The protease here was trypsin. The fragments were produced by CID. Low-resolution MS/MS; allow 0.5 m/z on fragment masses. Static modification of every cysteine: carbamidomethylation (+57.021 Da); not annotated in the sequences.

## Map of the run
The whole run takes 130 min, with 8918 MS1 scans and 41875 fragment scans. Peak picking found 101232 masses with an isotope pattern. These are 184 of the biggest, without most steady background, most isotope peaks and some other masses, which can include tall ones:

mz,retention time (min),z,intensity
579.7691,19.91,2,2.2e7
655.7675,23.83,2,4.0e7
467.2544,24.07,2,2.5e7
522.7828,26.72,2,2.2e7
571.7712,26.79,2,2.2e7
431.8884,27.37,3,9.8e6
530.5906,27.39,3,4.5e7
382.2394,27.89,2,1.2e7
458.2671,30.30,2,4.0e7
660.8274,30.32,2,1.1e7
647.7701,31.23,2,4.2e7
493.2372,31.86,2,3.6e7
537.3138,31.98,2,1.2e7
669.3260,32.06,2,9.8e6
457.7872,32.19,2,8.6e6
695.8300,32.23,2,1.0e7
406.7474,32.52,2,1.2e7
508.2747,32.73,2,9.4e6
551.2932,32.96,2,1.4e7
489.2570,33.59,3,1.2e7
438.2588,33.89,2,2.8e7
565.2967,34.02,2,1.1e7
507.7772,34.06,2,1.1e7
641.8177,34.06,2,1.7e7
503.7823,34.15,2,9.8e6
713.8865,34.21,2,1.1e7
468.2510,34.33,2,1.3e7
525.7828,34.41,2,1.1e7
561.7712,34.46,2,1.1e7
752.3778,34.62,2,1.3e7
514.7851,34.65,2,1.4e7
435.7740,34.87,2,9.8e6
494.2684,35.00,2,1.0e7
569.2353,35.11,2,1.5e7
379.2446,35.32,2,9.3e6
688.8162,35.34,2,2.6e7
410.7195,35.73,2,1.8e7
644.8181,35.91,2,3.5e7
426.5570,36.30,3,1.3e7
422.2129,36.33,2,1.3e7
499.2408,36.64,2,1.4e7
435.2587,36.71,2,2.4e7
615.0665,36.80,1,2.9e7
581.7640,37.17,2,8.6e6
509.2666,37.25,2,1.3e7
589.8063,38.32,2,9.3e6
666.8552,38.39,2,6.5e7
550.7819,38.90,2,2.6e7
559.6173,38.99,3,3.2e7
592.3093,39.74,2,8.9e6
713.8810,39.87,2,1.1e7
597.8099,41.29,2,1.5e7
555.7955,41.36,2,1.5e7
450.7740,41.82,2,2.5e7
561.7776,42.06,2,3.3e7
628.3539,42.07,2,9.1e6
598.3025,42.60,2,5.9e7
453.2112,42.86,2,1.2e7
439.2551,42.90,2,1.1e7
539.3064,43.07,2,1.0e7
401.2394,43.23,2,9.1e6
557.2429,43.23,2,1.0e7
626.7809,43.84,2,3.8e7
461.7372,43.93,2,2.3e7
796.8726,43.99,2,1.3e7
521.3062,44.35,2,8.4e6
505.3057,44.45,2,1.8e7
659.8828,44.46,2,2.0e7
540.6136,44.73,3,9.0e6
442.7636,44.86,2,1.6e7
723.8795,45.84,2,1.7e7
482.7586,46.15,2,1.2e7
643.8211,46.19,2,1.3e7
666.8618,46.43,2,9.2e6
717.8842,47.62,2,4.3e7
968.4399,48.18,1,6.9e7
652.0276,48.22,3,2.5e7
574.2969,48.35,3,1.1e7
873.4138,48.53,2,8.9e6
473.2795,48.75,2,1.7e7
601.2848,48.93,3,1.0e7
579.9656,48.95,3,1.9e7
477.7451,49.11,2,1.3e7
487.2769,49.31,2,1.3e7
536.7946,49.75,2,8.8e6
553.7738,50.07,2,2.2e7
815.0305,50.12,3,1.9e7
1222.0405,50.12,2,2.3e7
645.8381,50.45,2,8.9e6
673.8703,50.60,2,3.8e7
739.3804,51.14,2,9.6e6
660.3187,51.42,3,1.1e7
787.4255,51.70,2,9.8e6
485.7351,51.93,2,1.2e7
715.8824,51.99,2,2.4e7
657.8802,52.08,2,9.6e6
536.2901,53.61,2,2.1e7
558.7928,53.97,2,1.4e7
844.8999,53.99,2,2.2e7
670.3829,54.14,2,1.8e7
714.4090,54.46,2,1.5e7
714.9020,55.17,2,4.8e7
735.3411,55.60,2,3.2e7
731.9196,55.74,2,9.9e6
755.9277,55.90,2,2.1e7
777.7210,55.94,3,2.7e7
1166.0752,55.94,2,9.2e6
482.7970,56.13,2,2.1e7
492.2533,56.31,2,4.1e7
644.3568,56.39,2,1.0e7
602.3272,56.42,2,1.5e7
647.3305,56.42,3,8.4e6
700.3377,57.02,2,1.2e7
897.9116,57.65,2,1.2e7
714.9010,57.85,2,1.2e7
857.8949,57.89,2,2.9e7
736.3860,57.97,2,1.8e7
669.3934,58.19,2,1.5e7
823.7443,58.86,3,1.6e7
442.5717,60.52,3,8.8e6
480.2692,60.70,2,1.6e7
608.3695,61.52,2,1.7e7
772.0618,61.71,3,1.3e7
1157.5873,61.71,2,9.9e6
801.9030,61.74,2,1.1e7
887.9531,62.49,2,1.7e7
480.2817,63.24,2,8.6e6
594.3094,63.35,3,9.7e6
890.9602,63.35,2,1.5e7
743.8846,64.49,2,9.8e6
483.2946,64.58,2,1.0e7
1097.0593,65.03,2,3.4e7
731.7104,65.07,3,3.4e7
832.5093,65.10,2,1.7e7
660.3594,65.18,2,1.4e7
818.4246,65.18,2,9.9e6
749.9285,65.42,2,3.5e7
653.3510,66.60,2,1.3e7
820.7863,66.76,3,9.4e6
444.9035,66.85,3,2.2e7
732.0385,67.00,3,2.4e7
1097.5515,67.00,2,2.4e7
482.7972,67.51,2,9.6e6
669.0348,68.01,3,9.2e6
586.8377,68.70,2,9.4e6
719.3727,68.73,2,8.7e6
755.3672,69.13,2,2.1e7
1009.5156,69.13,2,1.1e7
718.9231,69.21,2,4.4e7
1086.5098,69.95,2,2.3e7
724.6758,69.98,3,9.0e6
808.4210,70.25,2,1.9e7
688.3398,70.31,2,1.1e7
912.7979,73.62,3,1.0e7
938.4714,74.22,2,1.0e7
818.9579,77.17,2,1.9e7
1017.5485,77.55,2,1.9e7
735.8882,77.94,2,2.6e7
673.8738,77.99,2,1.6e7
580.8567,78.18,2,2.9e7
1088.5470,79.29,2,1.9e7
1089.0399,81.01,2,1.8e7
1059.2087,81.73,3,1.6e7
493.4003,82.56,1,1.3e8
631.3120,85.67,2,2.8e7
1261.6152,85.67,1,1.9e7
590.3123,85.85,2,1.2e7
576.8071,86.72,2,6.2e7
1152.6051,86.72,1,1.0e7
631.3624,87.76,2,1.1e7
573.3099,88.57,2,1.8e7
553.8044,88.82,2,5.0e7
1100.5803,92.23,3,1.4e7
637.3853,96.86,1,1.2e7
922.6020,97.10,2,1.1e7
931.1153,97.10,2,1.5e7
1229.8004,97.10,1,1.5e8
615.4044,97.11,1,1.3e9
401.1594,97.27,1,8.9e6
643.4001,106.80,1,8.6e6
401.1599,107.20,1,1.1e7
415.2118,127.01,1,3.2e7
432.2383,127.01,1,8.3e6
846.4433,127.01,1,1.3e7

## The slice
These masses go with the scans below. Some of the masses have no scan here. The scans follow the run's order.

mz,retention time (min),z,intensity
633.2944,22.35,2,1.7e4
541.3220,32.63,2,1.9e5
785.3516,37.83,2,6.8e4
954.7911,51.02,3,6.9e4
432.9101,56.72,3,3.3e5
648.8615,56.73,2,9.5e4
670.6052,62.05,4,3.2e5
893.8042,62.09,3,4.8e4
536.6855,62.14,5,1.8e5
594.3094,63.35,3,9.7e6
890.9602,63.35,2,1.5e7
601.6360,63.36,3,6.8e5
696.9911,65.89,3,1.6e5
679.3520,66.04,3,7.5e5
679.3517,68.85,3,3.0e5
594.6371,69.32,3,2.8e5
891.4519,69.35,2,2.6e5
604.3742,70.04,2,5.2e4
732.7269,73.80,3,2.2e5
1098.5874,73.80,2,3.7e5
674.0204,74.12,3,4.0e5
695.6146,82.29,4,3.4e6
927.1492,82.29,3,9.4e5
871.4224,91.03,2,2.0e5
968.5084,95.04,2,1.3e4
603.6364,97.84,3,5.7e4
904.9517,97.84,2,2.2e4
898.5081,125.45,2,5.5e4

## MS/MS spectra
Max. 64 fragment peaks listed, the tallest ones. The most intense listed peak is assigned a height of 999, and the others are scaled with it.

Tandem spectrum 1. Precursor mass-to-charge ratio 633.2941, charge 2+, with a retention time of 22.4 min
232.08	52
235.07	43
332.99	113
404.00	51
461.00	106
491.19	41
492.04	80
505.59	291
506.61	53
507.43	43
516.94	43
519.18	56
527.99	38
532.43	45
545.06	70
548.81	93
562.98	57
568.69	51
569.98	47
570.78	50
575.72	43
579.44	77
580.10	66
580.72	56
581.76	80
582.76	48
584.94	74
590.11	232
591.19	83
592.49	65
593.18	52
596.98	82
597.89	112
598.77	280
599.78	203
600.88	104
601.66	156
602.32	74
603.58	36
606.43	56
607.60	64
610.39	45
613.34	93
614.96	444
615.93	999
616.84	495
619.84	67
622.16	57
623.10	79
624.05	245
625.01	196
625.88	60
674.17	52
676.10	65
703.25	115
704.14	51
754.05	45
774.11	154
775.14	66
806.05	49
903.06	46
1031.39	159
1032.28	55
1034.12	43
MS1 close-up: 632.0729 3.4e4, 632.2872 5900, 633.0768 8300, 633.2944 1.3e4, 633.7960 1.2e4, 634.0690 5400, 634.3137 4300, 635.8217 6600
Sequence: SM[Oxidation]QEALEQTGR
P(correct): 99%
Also possible: n/a
Peaks accounted for: 624.05 is precursor-H2O(2+) | 590.11 is y5 | 1031.39 is y9 | 774.11 is y7 | 703.25 is y6 | 332.99 is y3 | 461.00 is y4 | 591.19 is y5 isotope | 492.04 is b4 | 545.06 is b5-H2O | 775.14 is y7 isotope | 676.10 is b6 | 562.98 is b5 | 1032.28 is y9 isotope | 232.08 is y2 | 704.14 is y6 isotope

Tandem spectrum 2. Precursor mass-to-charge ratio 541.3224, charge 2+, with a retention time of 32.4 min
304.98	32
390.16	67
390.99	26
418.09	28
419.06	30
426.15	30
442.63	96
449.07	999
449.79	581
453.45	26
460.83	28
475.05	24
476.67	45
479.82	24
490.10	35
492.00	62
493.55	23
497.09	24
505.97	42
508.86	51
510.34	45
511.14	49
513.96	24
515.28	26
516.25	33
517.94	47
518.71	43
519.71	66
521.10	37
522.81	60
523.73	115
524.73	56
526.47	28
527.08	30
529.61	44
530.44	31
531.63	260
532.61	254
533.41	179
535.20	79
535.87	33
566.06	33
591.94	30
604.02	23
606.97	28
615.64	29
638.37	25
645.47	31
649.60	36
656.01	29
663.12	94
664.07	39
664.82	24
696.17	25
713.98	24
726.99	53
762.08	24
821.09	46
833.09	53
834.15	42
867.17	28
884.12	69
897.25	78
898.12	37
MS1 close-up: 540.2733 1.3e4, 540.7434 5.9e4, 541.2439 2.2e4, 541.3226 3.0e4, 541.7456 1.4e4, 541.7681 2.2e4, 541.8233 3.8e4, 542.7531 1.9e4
Sequence: unknown

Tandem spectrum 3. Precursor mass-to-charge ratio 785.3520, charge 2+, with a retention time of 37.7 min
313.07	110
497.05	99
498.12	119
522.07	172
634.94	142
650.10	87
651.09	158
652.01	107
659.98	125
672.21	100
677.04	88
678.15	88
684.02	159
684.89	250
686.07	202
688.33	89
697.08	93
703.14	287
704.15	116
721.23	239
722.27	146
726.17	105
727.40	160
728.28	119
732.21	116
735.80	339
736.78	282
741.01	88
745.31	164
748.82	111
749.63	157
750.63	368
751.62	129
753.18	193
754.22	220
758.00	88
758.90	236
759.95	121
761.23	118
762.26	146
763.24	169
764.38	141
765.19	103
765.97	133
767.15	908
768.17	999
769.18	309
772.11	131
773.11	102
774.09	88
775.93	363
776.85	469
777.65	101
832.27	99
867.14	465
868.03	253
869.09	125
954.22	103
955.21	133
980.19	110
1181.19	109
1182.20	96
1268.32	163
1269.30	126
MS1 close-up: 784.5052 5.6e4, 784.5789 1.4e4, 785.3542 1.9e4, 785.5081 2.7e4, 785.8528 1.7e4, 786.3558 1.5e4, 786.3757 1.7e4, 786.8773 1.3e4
Sequence: DSVSSNLSEEDM[Oxidation]LK
P(correct): 99%
Also possible: n/a
Peaks accounted for: 867.14 is y7 | 775.93 is precursor-H2O(2+) | 703.14 is b7 | 868.03 is y7 isotope | 522.07 is y4 | 1268.32 is y11 | 651.09 is y5 | 772.11 is b8-H2O | 1269.30 is y11 isotope | 704.15 is b7 isotope | 980.19 is y8

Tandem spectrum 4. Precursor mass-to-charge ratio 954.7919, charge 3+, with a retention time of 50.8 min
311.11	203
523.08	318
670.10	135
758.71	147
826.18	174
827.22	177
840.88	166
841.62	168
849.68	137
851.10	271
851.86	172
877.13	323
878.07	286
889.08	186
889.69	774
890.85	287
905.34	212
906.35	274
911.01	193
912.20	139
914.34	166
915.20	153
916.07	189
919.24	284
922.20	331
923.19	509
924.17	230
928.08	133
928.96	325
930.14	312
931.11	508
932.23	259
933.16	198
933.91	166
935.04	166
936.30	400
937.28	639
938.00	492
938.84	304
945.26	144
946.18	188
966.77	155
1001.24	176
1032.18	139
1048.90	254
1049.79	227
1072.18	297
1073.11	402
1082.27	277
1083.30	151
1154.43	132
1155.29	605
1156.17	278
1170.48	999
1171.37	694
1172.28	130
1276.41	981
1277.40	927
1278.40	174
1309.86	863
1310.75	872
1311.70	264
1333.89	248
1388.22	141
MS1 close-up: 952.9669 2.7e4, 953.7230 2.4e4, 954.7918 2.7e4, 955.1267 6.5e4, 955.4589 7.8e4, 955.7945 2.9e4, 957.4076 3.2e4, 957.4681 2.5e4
Sequence: PVNPDPVPNPSASHSSDYAPYPTLDPK
P(correct): 85%
Also possible: n/a
Peaks accounted for: 1170.48 is y22(2+) | 1276.41 is y24(2+) | 1309.86 is b25(2+) | 931.11 is b18(2+) | 922.20 is y26(3+) or b18-H2O(2+) | 523.08 is b5 | 1072.18 is y20(2+) | 1333.89 is y25(2+) | 311.11 is b3 | 1001.24 is y9 | 840.88 is b17-H2O(2+) | 966.77 is y18(2+) or b19(2+) | 849.68 is b17(2+) | 670.10 is y6

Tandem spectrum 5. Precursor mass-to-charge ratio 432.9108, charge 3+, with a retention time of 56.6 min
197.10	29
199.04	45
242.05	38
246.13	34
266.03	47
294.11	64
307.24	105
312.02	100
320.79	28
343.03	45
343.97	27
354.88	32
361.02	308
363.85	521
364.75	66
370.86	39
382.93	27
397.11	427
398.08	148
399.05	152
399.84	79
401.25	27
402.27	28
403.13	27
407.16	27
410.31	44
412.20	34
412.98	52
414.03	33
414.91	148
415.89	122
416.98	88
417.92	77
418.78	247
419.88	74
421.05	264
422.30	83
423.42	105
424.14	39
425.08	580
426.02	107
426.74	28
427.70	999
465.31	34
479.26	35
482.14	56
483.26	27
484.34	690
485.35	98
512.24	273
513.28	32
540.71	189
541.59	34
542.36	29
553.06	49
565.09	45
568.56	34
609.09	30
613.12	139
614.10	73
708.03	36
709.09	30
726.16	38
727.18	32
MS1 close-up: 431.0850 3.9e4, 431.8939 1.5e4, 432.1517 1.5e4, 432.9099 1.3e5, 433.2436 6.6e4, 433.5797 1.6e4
Sequence: ESLLGALTEHVK
P(correct): 99%
Also possible: n/a
Peaks accounted for: 427.70 is y8(2+) | 484.34 is y9(2+) | 363.85 is y6(2+) | 361.02 is y10(3+) | 512.24 is y4 | 418.78 is y8-H2O(2+) | 540.71 is y10(2+) | 399.05 is y7(2+) | 613.12 is y5 | 307.24 is y5(2+) | 312.02 is b3-H2O | 614.10 is y5 isotope | 246.13 is y2 | 513.28 is y4 isotope

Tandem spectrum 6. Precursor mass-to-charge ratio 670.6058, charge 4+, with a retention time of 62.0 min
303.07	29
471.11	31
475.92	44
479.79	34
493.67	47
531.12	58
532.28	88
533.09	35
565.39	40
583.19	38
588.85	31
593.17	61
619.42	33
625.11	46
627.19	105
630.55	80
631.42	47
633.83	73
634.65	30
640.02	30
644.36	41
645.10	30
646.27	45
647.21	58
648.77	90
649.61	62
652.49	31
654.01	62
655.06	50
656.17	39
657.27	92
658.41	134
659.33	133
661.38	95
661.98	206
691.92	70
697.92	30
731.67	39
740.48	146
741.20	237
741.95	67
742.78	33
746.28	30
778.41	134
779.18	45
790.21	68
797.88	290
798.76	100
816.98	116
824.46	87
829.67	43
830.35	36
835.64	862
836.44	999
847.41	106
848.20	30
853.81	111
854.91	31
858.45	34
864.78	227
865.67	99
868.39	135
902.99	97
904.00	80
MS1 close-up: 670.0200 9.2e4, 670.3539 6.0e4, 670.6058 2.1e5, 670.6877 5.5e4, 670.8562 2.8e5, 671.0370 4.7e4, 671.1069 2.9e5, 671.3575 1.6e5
Sequence: SSGDLFHELVLSKPHEISNISLEK
P(correct): 99%
Also possible: n/a
Peaks accounted for: 835.64 is y22(3+) | 797.88 is y14(2+) | 741.20 is y13(2+) or y19(3+) | 816.98 is y21(3+) | 847.41 is y15(2+) | 824.46 is b15(2+)

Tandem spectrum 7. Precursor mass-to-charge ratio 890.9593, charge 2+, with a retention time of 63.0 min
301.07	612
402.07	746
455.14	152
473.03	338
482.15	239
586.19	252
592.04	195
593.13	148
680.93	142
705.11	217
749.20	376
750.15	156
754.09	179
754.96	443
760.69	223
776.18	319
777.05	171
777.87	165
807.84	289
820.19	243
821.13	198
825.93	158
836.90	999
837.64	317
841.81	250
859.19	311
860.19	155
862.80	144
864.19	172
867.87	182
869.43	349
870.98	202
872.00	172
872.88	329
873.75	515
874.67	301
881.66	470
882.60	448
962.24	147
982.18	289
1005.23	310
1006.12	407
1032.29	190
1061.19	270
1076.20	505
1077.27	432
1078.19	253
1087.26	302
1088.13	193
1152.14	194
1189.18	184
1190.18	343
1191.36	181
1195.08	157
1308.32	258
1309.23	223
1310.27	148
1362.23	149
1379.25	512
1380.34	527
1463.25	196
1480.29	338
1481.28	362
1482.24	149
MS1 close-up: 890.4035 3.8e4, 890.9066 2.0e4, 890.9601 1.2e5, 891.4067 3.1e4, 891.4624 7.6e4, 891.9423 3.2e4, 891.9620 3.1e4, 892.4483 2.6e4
Sequence: YADELIANAAYIATPGK
P(correct): 99%
Also possible: n/a
Peaks accounted for: 402.07 is y4 | 301.07 is y3 | 1380.34 is b13 isotope | 1379.25 is b13 | 1076.20 is y11 | 881.66 is precursor-H2O(2+) | 1077.27 is y11 isotope | 749.20 is y7 | 1481.28 is b14 isotope | 1480.29 is b14 | 473.03 is y5 | 776.18 is b7 | 1005.23 is y10 | 1308.32 is b12 | 586.19 is y6 | 820.19 is y8 | 1309.23 is b12 isotope | 705.11 is b6 | 592.04 is b5 | 1032.29 is b10 | 777.05 is b7 isotope | 750.15 is y7 isotope

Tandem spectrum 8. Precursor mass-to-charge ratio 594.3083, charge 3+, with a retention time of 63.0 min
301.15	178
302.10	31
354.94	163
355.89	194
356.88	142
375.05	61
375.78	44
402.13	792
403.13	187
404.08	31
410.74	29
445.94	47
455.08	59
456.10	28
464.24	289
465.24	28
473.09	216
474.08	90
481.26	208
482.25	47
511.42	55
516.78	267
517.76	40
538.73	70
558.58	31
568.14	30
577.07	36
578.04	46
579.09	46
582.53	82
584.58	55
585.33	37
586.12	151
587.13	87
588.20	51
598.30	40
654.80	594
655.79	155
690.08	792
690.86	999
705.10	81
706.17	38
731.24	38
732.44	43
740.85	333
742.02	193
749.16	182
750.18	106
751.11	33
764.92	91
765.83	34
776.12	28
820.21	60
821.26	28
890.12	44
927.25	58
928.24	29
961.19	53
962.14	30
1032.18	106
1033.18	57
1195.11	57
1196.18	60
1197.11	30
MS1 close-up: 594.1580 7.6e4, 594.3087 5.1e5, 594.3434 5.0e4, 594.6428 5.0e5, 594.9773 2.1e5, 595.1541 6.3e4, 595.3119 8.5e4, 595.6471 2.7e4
Same neutral mass as scan 7, at another charge and at about the same time. The peaks in common include scan 7's b7, b10, y3, y4, y5, y6, y7 and y8.
Sequence: YADELIANAAYIATPGK
P(correct): 99%
Also possible: n/a
Peaks accounted for: 690.08 is b13(2+) | 402.13 is y4 | 654.80 is b12(2+) | 740.85 is b14(2+) | 516.78 is b10(2+) | 473.09 is y5 | 481.26 is b9(2+) | 403.13 is y4 isotope | 749.16 is y7 | 301.15 is y3 | 586.12 is y6 | 750.18 is y7 isotope | 1032.18 is b10 | 764.92 is y15-H2O(2+) | 474.08 is y5 isotope | 705.10 is b6 | 538.73 is y11(2+) | 375.05 is y7(2+) | 820.21 is y8 | 455.08 is y5-H2O | 1033.18 is b10 isotope | 961.19 is b9 | 890.12 is b8 | 598.30 is b11(2+) | 706.17 is b6 isotope | 731.24 is y7-H2O | 962.14 is b9 isotope | 568.14 is y6-H2O | 410.74 is y8(2+) | 776.12 is b7 | 821.26 is y8 isotope

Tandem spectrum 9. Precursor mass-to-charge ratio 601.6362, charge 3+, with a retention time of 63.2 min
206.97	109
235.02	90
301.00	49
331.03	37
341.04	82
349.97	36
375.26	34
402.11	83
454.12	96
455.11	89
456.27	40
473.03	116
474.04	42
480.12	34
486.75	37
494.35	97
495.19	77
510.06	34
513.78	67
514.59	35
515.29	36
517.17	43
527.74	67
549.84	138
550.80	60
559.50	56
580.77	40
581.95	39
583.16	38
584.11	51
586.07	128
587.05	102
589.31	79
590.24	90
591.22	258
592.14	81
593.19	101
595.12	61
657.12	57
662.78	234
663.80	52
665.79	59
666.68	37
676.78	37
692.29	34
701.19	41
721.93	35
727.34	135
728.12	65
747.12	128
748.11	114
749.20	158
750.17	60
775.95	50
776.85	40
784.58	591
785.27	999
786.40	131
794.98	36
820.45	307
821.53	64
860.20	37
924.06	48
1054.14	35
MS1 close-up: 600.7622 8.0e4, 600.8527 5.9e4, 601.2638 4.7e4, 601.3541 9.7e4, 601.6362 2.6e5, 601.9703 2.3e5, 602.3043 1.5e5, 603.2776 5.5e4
Sequence: not identified

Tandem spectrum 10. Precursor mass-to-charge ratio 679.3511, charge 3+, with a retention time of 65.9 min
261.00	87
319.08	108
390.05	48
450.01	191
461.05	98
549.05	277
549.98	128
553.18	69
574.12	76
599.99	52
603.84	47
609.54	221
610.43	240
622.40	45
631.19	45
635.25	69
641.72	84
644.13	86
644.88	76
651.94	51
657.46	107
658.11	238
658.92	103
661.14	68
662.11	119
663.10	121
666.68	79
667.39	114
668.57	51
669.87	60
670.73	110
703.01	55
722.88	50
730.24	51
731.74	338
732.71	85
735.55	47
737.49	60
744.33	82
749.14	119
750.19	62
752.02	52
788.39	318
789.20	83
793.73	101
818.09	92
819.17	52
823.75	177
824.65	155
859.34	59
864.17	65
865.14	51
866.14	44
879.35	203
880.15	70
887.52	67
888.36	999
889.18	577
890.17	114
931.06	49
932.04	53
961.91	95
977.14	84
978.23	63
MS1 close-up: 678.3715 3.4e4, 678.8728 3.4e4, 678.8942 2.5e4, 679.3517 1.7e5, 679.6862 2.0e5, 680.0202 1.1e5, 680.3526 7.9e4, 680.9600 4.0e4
Sequence: LM[Oxidation]EAIEDLKLDSIVMGSR
P(correct): 99%
Also possible: n/a
Peaks accounted for: 888.36 is y16(2+) | 731.74 is y13(2+) | 788.39 is y14(2+) | 549.05 is y5 | 609.54 is y11(2+) | 450.01 is y4 | 823.75 is y15(2+) | 549.98 is y5 isotope | 662.11 is y6 | 749.14 is y7 | 667.39 is y12(2+) | 319.08 is y3 | 793.73 is b14(2+) | 461.05 is b4 | 961.91 is y17(2+) | 818.09 is b7 | 261.00 is b2 | 644.13 is b11(2+) or y6-H2O | 641.72 is y17(3+) | 977.14 is y9 | 744.33 is b13(2+) | 574.12 is b5 | 553.18 is y10(2+) | 864.17 is y8 | 978.23 is y9 isotope | 750.19 is y7 isotope | 859.34 is b15(2+) | 703.01 is b6 | 819.17 is b7 isotope | 390.05 is b3

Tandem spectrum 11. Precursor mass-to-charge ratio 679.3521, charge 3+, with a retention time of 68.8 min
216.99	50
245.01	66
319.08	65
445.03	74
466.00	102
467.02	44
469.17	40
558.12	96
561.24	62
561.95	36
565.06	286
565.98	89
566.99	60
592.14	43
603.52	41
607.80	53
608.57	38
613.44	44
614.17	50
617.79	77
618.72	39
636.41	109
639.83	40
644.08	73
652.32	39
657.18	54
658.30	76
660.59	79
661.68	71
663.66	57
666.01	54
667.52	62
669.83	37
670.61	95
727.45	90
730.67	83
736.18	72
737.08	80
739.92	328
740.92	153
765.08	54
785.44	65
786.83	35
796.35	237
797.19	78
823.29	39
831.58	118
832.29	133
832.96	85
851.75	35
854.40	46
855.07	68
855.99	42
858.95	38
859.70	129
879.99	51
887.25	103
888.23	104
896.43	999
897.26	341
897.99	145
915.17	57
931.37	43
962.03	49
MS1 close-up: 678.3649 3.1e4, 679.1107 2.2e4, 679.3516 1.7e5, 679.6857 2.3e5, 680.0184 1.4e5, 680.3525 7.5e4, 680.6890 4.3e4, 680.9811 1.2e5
Same precursor as scan 10, but 3 min later. A modification may sit on another residue here, which would move the fragments between the two sites. Shared peaks include that scan's b15(2+), y3 and y17(2+).
Sequence: LMEAIEDLKLDSIVM[Oxidation]GSR
P(correct): 99%
Also possible: n/a
Peaks accounted for: 896.43 is y16(2+) | 739.92 is y13(2+) | 565.06 is y5 | 796.35 is y14(2+) | 832.29 is y15(2+) | 859.70 is b15(2+) | 636.41 is b11(2+) | 887.25 is a8 or y16-H2O(2+) | 466.00 is y4 | 558.12 is b5 | 670.61 is b12-H2O(2+) | 727.45 is b13-H2O(2+) | 565.98 is y5 isotope | 617.79 is y11(2+) | 445.03 is b4 | 319.08 is y3 | 561.24 is y10(2+) | 915.17 is b8 | 216.99 is a2 | 962.03 is y17(2+) | 467.02 is y4 isotope | 931.37 is b17(2+)

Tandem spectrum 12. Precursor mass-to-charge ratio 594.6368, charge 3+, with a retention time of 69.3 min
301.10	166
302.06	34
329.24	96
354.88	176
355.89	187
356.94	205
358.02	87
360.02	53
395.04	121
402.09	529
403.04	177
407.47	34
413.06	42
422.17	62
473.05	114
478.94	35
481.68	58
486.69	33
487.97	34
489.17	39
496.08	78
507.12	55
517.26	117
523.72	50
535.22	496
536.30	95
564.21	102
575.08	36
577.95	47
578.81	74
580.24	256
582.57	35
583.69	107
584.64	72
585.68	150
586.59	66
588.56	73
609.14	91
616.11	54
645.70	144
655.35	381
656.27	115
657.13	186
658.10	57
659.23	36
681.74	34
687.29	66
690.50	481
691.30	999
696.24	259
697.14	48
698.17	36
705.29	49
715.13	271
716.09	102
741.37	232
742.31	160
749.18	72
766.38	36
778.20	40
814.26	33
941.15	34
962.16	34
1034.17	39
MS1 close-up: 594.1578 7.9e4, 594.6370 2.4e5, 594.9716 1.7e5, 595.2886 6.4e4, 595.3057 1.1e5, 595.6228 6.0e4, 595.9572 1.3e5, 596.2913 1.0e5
Relative to scan 7, the neutral mass is about 0.98 Da heavier. The peaks in common include that scan's b6, y3, y4, y5 and y7.
Sequence: YADELIAN[Deamidated]AAYIATPGK
P(correct): 85%
Also possible: n/a
Peaks accounted for: 691.30 is b13(2+) | 402.09 is y4 | 655.35 is b12(2+) | 741.37 is b14(2+) | 403.04 is y4 isotope | 301.10 is y3 | 517.26 is b10(2+) | 473.05 is y5 | 564.21 is a5 | 749.18 is y7 | 687.29 is b6-H2O | 481.68 is b9(2+) | 705.29 is b6 | 478.94 is b4

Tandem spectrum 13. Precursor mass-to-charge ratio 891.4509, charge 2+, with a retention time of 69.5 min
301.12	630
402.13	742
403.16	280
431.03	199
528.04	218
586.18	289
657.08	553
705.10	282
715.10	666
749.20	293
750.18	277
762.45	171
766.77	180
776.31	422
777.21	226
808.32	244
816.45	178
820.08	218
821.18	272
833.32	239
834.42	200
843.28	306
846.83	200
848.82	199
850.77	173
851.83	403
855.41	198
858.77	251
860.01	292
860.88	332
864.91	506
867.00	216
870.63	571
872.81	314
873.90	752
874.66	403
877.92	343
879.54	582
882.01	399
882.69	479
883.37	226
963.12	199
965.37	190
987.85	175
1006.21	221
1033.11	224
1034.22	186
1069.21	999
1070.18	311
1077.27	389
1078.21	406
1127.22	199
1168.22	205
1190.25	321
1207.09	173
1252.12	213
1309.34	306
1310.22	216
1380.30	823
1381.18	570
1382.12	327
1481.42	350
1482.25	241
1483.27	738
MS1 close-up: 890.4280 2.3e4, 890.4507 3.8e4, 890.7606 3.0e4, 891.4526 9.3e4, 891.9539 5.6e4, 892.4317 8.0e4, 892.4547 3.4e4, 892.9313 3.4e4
The same neutral mass as scan 12, at another charge and at about the same time. The peaks in common include scan 12's b6, y3, y4 and y7.
Sequence: YADELIAN[Deamidated]AAYIATPGK
P(correct): 90%
Also possible: n/a
Peaks accounted for: 1380.30 is b13 | 402.13 is y4 | 301.12 is y3 | 1381.18 is b13 isotope | 776.31 is b7 | 882.01 is precursor-H2O(2+) | 1077.27 is y11 | 1481.42 is b14 | 1190.25 is y12 | 1309.34 is b12 | 749.20 is y7 | 586.18 is y6 | 705.10 is b6 | 403.16 is y4 isotope | 1482.25 is b14 isotope | 777.21 is b7 isotope | 1033.11 is b10 | 1006.21 is y10 | 820.08 is y8 | 1310.22 is b12 isotope | 1034.22 is b10 isotope

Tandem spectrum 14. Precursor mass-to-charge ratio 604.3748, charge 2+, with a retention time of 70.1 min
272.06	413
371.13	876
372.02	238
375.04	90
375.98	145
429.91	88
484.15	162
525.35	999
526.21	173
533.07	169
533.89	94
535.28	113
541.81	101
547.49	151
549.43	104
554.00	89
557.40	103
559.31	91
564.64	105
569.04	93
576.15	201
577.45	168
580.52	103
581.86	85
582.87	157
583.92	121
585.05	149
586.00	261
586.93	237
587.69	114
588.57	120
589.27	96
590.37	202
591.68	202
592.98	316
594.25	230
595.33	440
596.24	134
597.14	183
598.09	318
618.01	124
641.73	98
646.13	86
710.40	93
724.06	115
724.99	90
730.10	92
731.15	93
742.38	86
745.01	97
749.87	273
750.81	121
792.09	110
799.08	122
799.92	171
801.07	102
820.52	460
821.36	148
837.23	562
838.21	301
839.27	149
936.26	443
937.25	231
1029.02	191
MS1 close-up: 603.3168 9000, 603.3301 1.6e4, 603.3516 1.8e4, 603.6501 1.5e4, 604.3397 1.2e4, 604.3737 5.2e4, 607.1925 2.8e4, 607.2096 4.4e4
Sequence: ASPLEIILVPR
P(correct): 99%
Also possible: n/a
Peaks accounted for: 525.35 is y9(2+) | 371.13 is y3 | 837.23 is b8 | 936.26 is b9 | 595.33 is precursor-H2O(2+) | 272.06 is y2 | 838.21 is b8 isotope | 372.02 is y3 isotope | 937.25 is b9 isotope | 597.14 is y5 | 484.15 is y4 | 724.06 is b7 | 710.40 is y6

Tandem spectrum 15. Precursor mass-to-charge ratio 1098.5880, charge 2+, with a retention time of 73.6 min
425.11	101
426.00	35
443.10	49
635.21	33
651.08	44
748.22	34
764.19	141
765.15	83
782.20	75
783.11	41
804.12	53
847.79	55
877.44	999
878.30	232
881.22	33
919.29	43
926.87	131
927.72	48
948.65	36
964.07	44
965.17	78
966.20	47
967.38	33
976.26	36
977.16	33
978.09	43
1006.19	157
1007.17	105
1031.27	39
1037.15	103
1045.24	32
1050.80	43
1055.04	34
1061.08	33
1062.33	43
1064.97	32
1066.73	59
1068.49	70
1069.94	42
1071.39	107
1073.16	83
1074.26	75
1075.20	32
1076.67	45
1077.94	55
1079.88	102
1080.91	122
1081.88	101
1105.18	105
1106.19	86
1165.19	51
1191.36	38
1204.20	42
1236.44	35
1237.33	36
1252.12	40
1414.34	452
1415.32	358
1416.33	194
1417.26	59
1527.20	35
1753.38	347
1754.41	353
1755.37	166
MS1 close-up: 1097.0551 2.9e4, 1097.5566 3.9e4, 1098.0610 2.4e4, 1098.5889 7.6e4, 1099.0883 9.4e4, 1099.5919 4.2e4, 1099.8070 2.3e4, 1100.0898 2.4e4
Sequence: IETVPELPLVVSDNVESVEK
P(correct): 99%
Also possible: n/a
Peaks accounted for: 877.44 is y16(2+) | 1414.34 is y13 | 1415.32 is y13 isotope | 1006.19 is y9 | 764.19 is b7-H2O or y14(2+) | 926.87 is y17(2+) | 1007.17 is y9 isotope | 1105.18 is y10 | 425.11 is b4-H2O | 1106.19 is y10 isotope | 782.20 is b7 | 804.12 is y7 | 443.10 is b4 | 651.08 is b6-H2O | 919.29 is y8 | 783.11 is b7 isotope | 426.00 is b4-H2O isotope

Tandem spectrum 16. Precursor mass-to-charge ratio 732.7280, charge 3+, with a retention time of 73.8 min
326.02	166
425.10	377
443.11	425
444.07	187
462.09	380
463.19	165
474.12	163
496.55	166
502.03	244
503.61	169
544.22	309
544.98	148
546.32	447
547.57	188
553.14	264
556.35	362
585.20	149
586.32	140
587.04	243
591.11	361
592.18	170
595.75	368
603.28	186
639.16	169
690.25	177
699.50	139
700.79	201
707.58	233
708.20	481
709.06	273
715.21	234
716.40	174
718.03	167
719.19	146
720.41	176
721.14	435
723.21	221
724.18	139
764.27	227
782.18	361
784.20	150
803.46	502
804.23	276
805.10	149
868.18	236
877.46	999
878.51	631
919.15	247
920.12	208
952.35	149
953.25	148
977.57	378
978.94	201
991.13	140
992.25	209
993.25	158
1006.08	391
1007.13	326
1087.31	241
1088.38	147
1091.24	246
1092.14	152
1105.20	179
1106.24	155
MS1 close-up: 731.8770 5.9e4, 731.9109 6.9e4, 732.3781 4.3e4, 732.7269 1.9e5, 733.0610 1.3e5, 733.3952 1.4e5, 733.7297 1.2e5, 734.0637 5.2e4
Same neutral mass as scan 15, at another charge and at about the same time. Recurring here: that scan's b4, b7, y8, y9, y10 and y16(2+).
Sequence: IETVPELPLVVSDNVESVEK
P(correct): 99%
Also possible: n/a
Peaks accounted for: 877.46 is y16(2+) | 803.46 is b15(2+) | 708.20 is y13(2+) | 546.32 is b10(2+) | 443.11 is b4 | 1006.08 is y9 | 462.09 is y4 | 977.57 is y18(2+) | 425.10 is b4-H2O | 595.75 is b11(2+) | 782.18 is b7 | 591.11 is y5 | 553.14 is y10(2+) | 919.15 is y8 | 764.27 is y14(2+) or b7-H2O | 992.25 is b9 | 1105.20 is y10 | 690.25 is y6 | 592.18 is y5 isotope | 503.61 is y9(2+) | 639.16 is b12(2+) | 326.02 is b3-H2O | 993.25 is b9 isotope | 1106.24 is y10 isotope

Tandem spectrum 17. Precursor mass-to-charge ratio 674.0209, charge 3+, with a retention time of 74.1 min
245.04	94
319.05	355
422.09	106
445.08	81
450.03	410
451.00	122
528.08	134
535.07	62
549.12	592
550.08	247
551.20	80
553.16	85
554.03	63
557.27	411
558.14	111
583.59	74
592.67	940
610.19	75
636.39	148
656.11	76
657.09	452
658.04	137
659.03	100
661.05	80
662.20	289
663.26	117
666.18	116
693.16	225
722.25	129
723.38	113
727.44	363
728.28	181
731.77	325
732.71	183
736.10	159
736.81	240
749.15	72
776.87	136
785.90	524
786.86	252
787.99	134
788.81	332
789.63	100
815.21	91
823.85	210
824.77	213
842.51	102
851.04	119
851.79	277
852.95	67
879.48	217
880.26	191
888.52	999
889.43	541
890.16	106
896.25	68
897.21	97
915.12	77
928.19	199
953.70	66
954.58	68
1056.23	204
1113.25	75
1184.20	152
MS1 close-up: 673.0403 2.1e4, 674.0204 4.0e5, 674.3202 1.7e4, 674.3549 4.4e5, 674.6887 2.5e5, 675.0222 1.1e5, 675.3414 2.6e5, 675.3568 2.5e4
Relative to scan 10, this peptide measures about 15.99 Da lighter. Shared peaks include scan 10's y5, y6, y7, y10(2+), y13(2+), y14(2+), y15(2+) and y16(2+). Shifted by that mass, divided by the ion's charge: that scan's b2 to 245.04, b4 to 445.08, b13(2+) to 736.81, b14(2+) to 785.90, b15(2+) to 851.79.
Sequence: LMEAIEDLKLDSIVMGSR
P(correct): 99%
Also possible: n/a
Peaks accounted for: 888.52 is y16(2+) | 592.67 is y16(3+) | 549.12 is y5 | 785.90 is b14(2+) | 450.03 is y4 | 727.44 is b13-H2O(2+) | 319.05 is y3 | 788.81 is y14(2+) | 731.77 is y13(2+) | 662.20 is y6 | 851.79 is b15(2+) | 550.08 is y5 isotope | 736.81 is b13(2+) | 823.85 is y15(2+) | 636.39 is b11(2+) or y17(3+) | 776.87 is b14-H2O(2+) | 451.00 is y4 isotope | 663.26 is y6 isotope | 842.51 is b15-H2O(2+) | 897.21 is b8-H2O | 245.04 is b2 | 553.16 is y10(2+) | 445.08 is b4 | 610.19 is y11(2+) | 749.15 is y7 | 953.70 is y17(2+)

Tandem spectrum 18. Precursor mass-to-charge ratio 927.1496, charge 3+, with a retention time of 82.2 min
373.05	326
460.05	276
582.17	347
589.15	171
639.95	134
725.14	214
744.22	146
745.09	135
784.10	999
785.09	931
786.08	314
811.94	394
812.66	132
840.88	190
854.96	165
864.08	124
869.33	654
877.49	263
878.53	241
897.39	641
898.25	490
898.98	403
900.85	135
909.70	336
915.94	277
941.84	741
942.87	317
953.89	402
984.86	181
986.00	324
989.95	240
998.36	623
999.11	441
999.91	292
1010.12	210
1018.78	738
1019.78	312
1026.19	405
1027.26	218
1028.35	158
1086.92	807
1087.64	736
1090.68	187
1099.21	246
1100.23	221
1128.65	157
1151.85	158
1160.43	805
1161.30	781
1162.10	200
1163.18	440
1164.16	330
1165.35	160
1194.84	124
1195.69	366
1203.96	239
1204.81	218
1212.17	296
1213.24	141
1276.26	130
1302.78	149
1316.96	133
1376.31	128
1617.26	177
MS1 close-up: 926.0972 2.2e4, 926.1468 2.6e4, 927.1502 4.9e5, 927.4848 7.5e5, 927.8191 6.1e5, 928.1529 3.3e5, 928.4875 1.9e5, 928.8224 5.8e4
Sequence: SSGDLFHELLLYQLHEIPNISPEK
P(correct): 99%
Also possible: n/a
Peaks accounted for: 784.10 is y7 | 1086.92 is y18(2+) | 1160.43 is y19(2+) or b20(2+) | 941.84 is b16(2+) | 1018.78 is y17(2+) | 897.39 is y15(2+) or y8 | 998.36 is b17(2+) | 1163.18 is y10 | 1026.19 is y9 | 953.89 is y16(2+) | 582.17 is y10(2+) | 1164.16 is y10 isotope | 373.05 is y3 | 986.00 is b9 | 1212.17 is b11 | 460.05 is y4 or b5 | 877.49 is b15(2+) | 1099.21 is b10 | 1203.96 is b21(2+) | 1027.26 is y9 isotope | 725.14 is y18(3+) | 840.88 is y14(2+) | 854.96 is b8-H2O | 1302.78 is y22(2+) | 744.22 is b7 | 1213.24 is b11 isotope | 1316.96 is b23(2+) | 1276.26 is y11 | 1194.84 is b21-H2O(2+)

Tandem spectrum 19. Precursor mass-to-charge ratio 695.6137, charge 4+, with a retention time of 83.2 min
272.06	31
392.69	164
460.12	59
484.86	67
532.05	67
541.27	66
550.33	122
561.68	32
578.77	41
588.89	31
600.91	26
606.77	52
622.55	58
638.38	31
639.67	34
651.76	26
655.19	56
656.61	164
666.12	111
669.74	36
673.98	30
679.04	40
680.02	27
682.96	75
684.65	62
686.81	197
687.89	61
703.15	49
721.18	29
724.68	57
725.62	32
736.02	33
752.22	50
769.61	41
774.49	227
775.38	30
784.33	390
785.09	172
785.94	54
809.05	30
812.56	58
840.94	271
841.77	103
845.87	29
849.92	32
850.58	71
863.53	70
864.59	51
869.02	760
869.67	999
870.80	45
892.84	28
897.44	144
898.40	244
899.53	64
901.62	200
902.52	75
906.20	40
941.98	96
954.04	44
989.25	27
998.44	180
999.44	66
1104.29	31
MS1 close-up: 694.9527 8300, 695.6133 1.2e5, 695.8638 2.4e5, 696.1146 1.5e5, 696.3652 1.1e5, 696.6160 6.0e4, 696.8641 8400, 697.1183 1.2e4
The same neutral mass as scan 18, in a different charge state. The peaks in common include that scan's b16(2+), b17(2+), y7, y14(2+) and y16(2+).
Sequence: SSGDLFHELLLYQLHEIPNISPEK
P(correct): 99%
Also possible: n/a
Peaks accounted for: 784.33 is y7 | 840.94 is y14(2+) | 898.40 is y23(3+) | 774.49 is y19(3+) or b20(3+) | 998.44 is b17(2+) | 392.69 is y7(2+) | 897.44 is y8 | 550.33 is b10(2+) | 666.12 is b17(3+) | 941.98 is b16(2+) | 954.04 is y16(2+) | 1104.29 is b19(2+) | 809.05 is b14(2+)

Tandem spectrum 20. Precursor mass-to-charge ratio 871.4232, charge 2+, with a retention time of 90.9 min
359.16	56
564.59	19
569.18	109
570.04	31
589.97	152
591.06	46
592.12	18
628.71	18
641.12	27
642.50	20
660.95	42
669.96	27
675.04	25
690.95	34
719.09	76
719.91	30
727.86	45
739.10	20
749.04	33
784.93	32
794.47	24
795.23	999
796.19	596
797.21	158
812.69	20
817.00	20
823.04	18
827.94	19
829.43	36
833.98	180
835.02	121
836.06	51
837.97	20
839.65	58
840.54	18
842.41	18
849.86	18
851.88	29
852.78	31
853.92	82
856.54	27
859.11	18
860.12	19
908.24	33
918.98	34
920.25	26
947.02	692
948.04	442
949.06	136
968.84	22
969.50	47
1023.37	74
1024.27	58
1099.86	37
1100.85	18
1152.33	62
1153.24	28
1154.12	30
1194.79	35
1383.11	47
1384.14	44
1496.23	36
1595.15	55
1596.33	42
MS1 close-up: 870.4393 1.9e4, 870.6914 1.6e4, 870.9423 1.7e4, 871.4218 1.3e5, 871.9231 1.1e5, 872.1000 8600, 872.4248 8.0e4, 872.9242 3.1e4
Sequence: [Acetyl]-MDDWEDIPEPLLVK
P(correct): 99%
Also possible: n/a
Peaks accounted for: 795.23 is y7 | 947.02 is b7 | 796.19 is y7 isotope | 948.04 is b7 isotope | 833.98 is b6 | 589.97 is b4 | 835.02 is b6 isotope | 569.18 is y5 | 719.09 is b5 | 1023.37 is y9 | 1152.33 is y10 | 1024.27 is y9 isotope | 359.16 is y3 | 591.06 is b4 isotope | 1496.23 is b12 | 690.95 is a5 | 908.24 is y8 | 784.93 is y13(2+) | 570.04 is y5 isotope | 719.91 is b5 isotope | 1153.24 is y10 isotope

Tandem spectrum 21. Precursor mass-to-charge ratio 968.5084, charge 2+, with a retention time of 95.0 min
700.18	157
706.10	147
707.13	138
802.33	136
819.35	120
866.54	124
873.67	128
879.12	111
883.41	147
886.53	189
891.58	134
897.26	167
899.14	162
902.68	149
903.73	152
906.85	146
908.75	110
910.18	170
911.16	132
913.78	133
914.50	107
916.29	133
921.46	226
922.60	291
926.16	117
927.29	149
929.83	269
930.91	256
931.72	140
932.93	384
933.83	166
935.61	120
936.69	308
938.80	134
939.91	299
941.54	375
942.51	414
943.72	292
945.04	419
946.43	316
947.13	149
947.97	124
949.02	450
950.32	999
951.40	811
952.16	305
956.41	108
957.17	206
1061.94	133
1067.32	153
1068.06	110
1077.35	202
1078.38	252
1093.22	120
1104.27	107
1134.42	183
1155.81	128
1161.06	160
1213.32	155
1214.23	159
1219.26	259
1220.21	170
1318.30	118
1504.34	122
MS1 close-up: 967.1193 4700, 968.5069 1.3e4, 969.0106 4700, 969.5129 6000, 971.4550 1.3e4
Sequence: GFVEANVDDGLLEIFGLK
P(correct): 98%
Also possible: n/a
Peaks accounted for: 866.54 is y16(2+) | 819.35 is y7

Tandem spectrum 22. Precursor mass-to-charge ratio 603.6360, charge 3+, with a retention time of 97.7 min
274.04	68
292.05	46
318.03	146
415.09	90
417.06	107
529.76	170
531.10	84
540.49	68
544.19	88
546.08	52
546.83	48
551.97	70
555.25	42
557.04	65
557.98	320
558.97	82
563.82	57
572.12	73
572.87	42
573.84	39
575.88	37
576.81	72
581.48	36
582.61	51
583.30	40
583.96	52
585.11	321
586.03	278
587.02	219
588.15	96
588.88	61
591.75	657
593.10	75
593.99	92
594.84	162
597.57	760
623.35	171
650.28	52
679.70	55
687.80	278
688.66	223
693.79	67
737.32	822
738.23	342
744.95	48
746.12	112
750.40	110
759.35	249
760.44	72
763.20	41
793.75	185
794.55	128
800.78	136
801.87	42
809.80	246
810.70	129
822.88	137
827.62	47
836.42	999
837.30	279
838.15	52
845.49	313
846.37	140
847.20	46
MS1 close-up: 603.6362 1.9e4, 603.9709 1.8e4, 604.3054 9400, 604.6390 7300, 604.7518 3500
Sequence: FGIVEALMTTVHSMTAT
P(correct): 99%
Also possible: n/a
Peaks accounted for: 836.42 is b16-H2O(2+) | 845.49 is b16(2+) | 759.35 is b14(2+) | 809.80 is b15(2+) | 318.03 is b3 | 746.12 is y7 or y14(2+) | 750.40 is b14-H2O(2+) | 417.06 is b4 | 540.49 is y10(2+) | 292.05 is y3

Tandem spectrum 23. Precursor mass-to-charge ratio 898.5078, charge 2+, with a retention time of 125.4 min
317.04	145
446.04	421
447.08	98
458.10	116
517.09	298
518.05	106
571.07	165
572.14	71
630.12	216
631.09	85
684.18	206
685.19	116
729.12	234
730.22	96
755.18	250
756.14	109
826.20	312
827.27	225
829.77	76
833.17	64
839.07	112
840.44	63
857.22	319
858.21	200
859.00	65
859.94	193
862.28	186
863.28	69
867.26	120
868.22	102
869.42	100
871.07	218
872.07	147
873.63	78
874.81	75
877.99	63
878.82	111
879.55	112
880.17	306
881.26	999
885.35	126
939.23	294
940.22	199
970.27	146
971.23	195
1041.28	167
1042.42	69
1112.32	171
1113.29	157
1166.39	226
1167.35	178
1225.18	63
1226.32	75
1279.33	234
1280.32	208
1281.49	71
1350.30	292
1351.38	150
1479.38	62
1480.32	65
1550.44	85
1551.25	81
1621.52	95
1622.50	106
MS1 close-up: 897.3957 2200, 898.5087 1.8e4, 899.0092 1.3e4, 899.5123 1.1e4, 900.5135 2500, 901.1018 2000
Sequence: [Gln->pyro-Glu]-QAQFLLAAIQVIAEAAR
P(correct): 99%
Also possible: n/a
Peaks accounted for: 446.04 is y4 | 857.22 is y8 | 826.20 is b8 | 517.09 is y5 | 939.23 is b9 | 755.18 is b7 | 729.12 is y7 | 1279.33 is b12 | 1166.39 is b11 | 630.12 is y6 | 1280.32 is b12 isotope | 684.18 is b6 | 858.21 is y8 isotope | 940.22 is b9 isotope | 1167.35 is b11 isotope | 1112.32 is y11 | 1041.28 is y10 | 571.07 is b5 | 970.27 is y9 | 317.04 is y3 | 458.10 is b4 | 685.19 is b6 isotope | 756.14 is b7 isotope | 1622.50 is b16 isotope | 518.05 is y5 isotope | 447.08 is y4 isotope | 730.22 is y7 isotope | 1621.52 is b16 | 1550.44 is b15 | 631.09 is y6 isotope | 1551.25 is b15 isotope | 572.14 is b5 isotope | 1042.42 is y10 isotope | 1480.32 is b14 isotope | 1479.38 is b14

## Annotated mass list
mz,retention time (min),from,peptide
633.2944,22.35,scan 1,SM[Oxidation]QEALEQTGR
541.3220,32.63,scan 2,unknown
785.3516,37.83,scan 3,DSVSSNLSEEDM[Oxidation]LK
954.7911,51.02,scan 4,PVNPDPVPNPSASHSSDYAPYPTLDPK
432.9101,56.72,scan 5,ESLLGALTEHVK
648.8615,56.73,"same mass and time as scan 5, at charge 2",ESLLGALTEHVK
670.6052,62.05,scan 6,SSGDLFHELVLSKPHEISNISLEK
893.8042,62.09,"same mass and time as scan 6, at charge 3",SSGDLFHELVLSKPHEISNISLEK
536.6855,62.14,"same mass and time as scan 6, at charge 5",SSGDLFHELVLSKPHEISNISLEK
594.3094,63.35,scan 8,YADELIANAAYIATPGK
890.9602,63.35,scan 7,YADELIANAAYIATPGK
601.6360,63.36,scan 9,unknown
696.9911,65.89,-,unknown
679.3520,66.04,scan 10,LM[Oxidation]EAIEDLKLDSIVMGSR
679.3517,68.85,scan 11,LMEAIEDLKLDSIVM[Oxidation]GSR
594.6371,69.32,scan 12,YADELIAN[Deamidated]AAYIATPGK
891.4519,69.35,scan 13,YADELIAN[Deamidated]AAYIATPGK
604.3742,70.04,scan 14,ASPLEIILVPR
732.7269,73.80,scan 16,IETVPELPLVVSDNVESVEK
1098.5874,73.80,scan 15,IETVPELPLVVSDNVESVEK
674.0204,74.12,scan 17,LMEAIEDLKLDSIVMGSR
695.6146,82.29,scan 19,SSGDLFHELLLYQLHEIPNISPEK
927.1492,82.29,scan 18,SSGDLFHELLLYQLHEIPNISPEK
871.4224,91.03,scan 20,[Acetyl]-MDDWEDIPEPLLVK
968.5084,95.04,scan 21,GFVEANVDDGLLEIFGLK
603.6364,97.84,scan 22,FGIVEALMTTVHSMTAT
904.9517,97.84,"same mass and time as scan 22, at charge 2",FGIVEALMTTVHSMTAT
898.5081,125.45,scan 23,[Gln->pyro-Glu]-QAQFLLAAIQVIAEAAR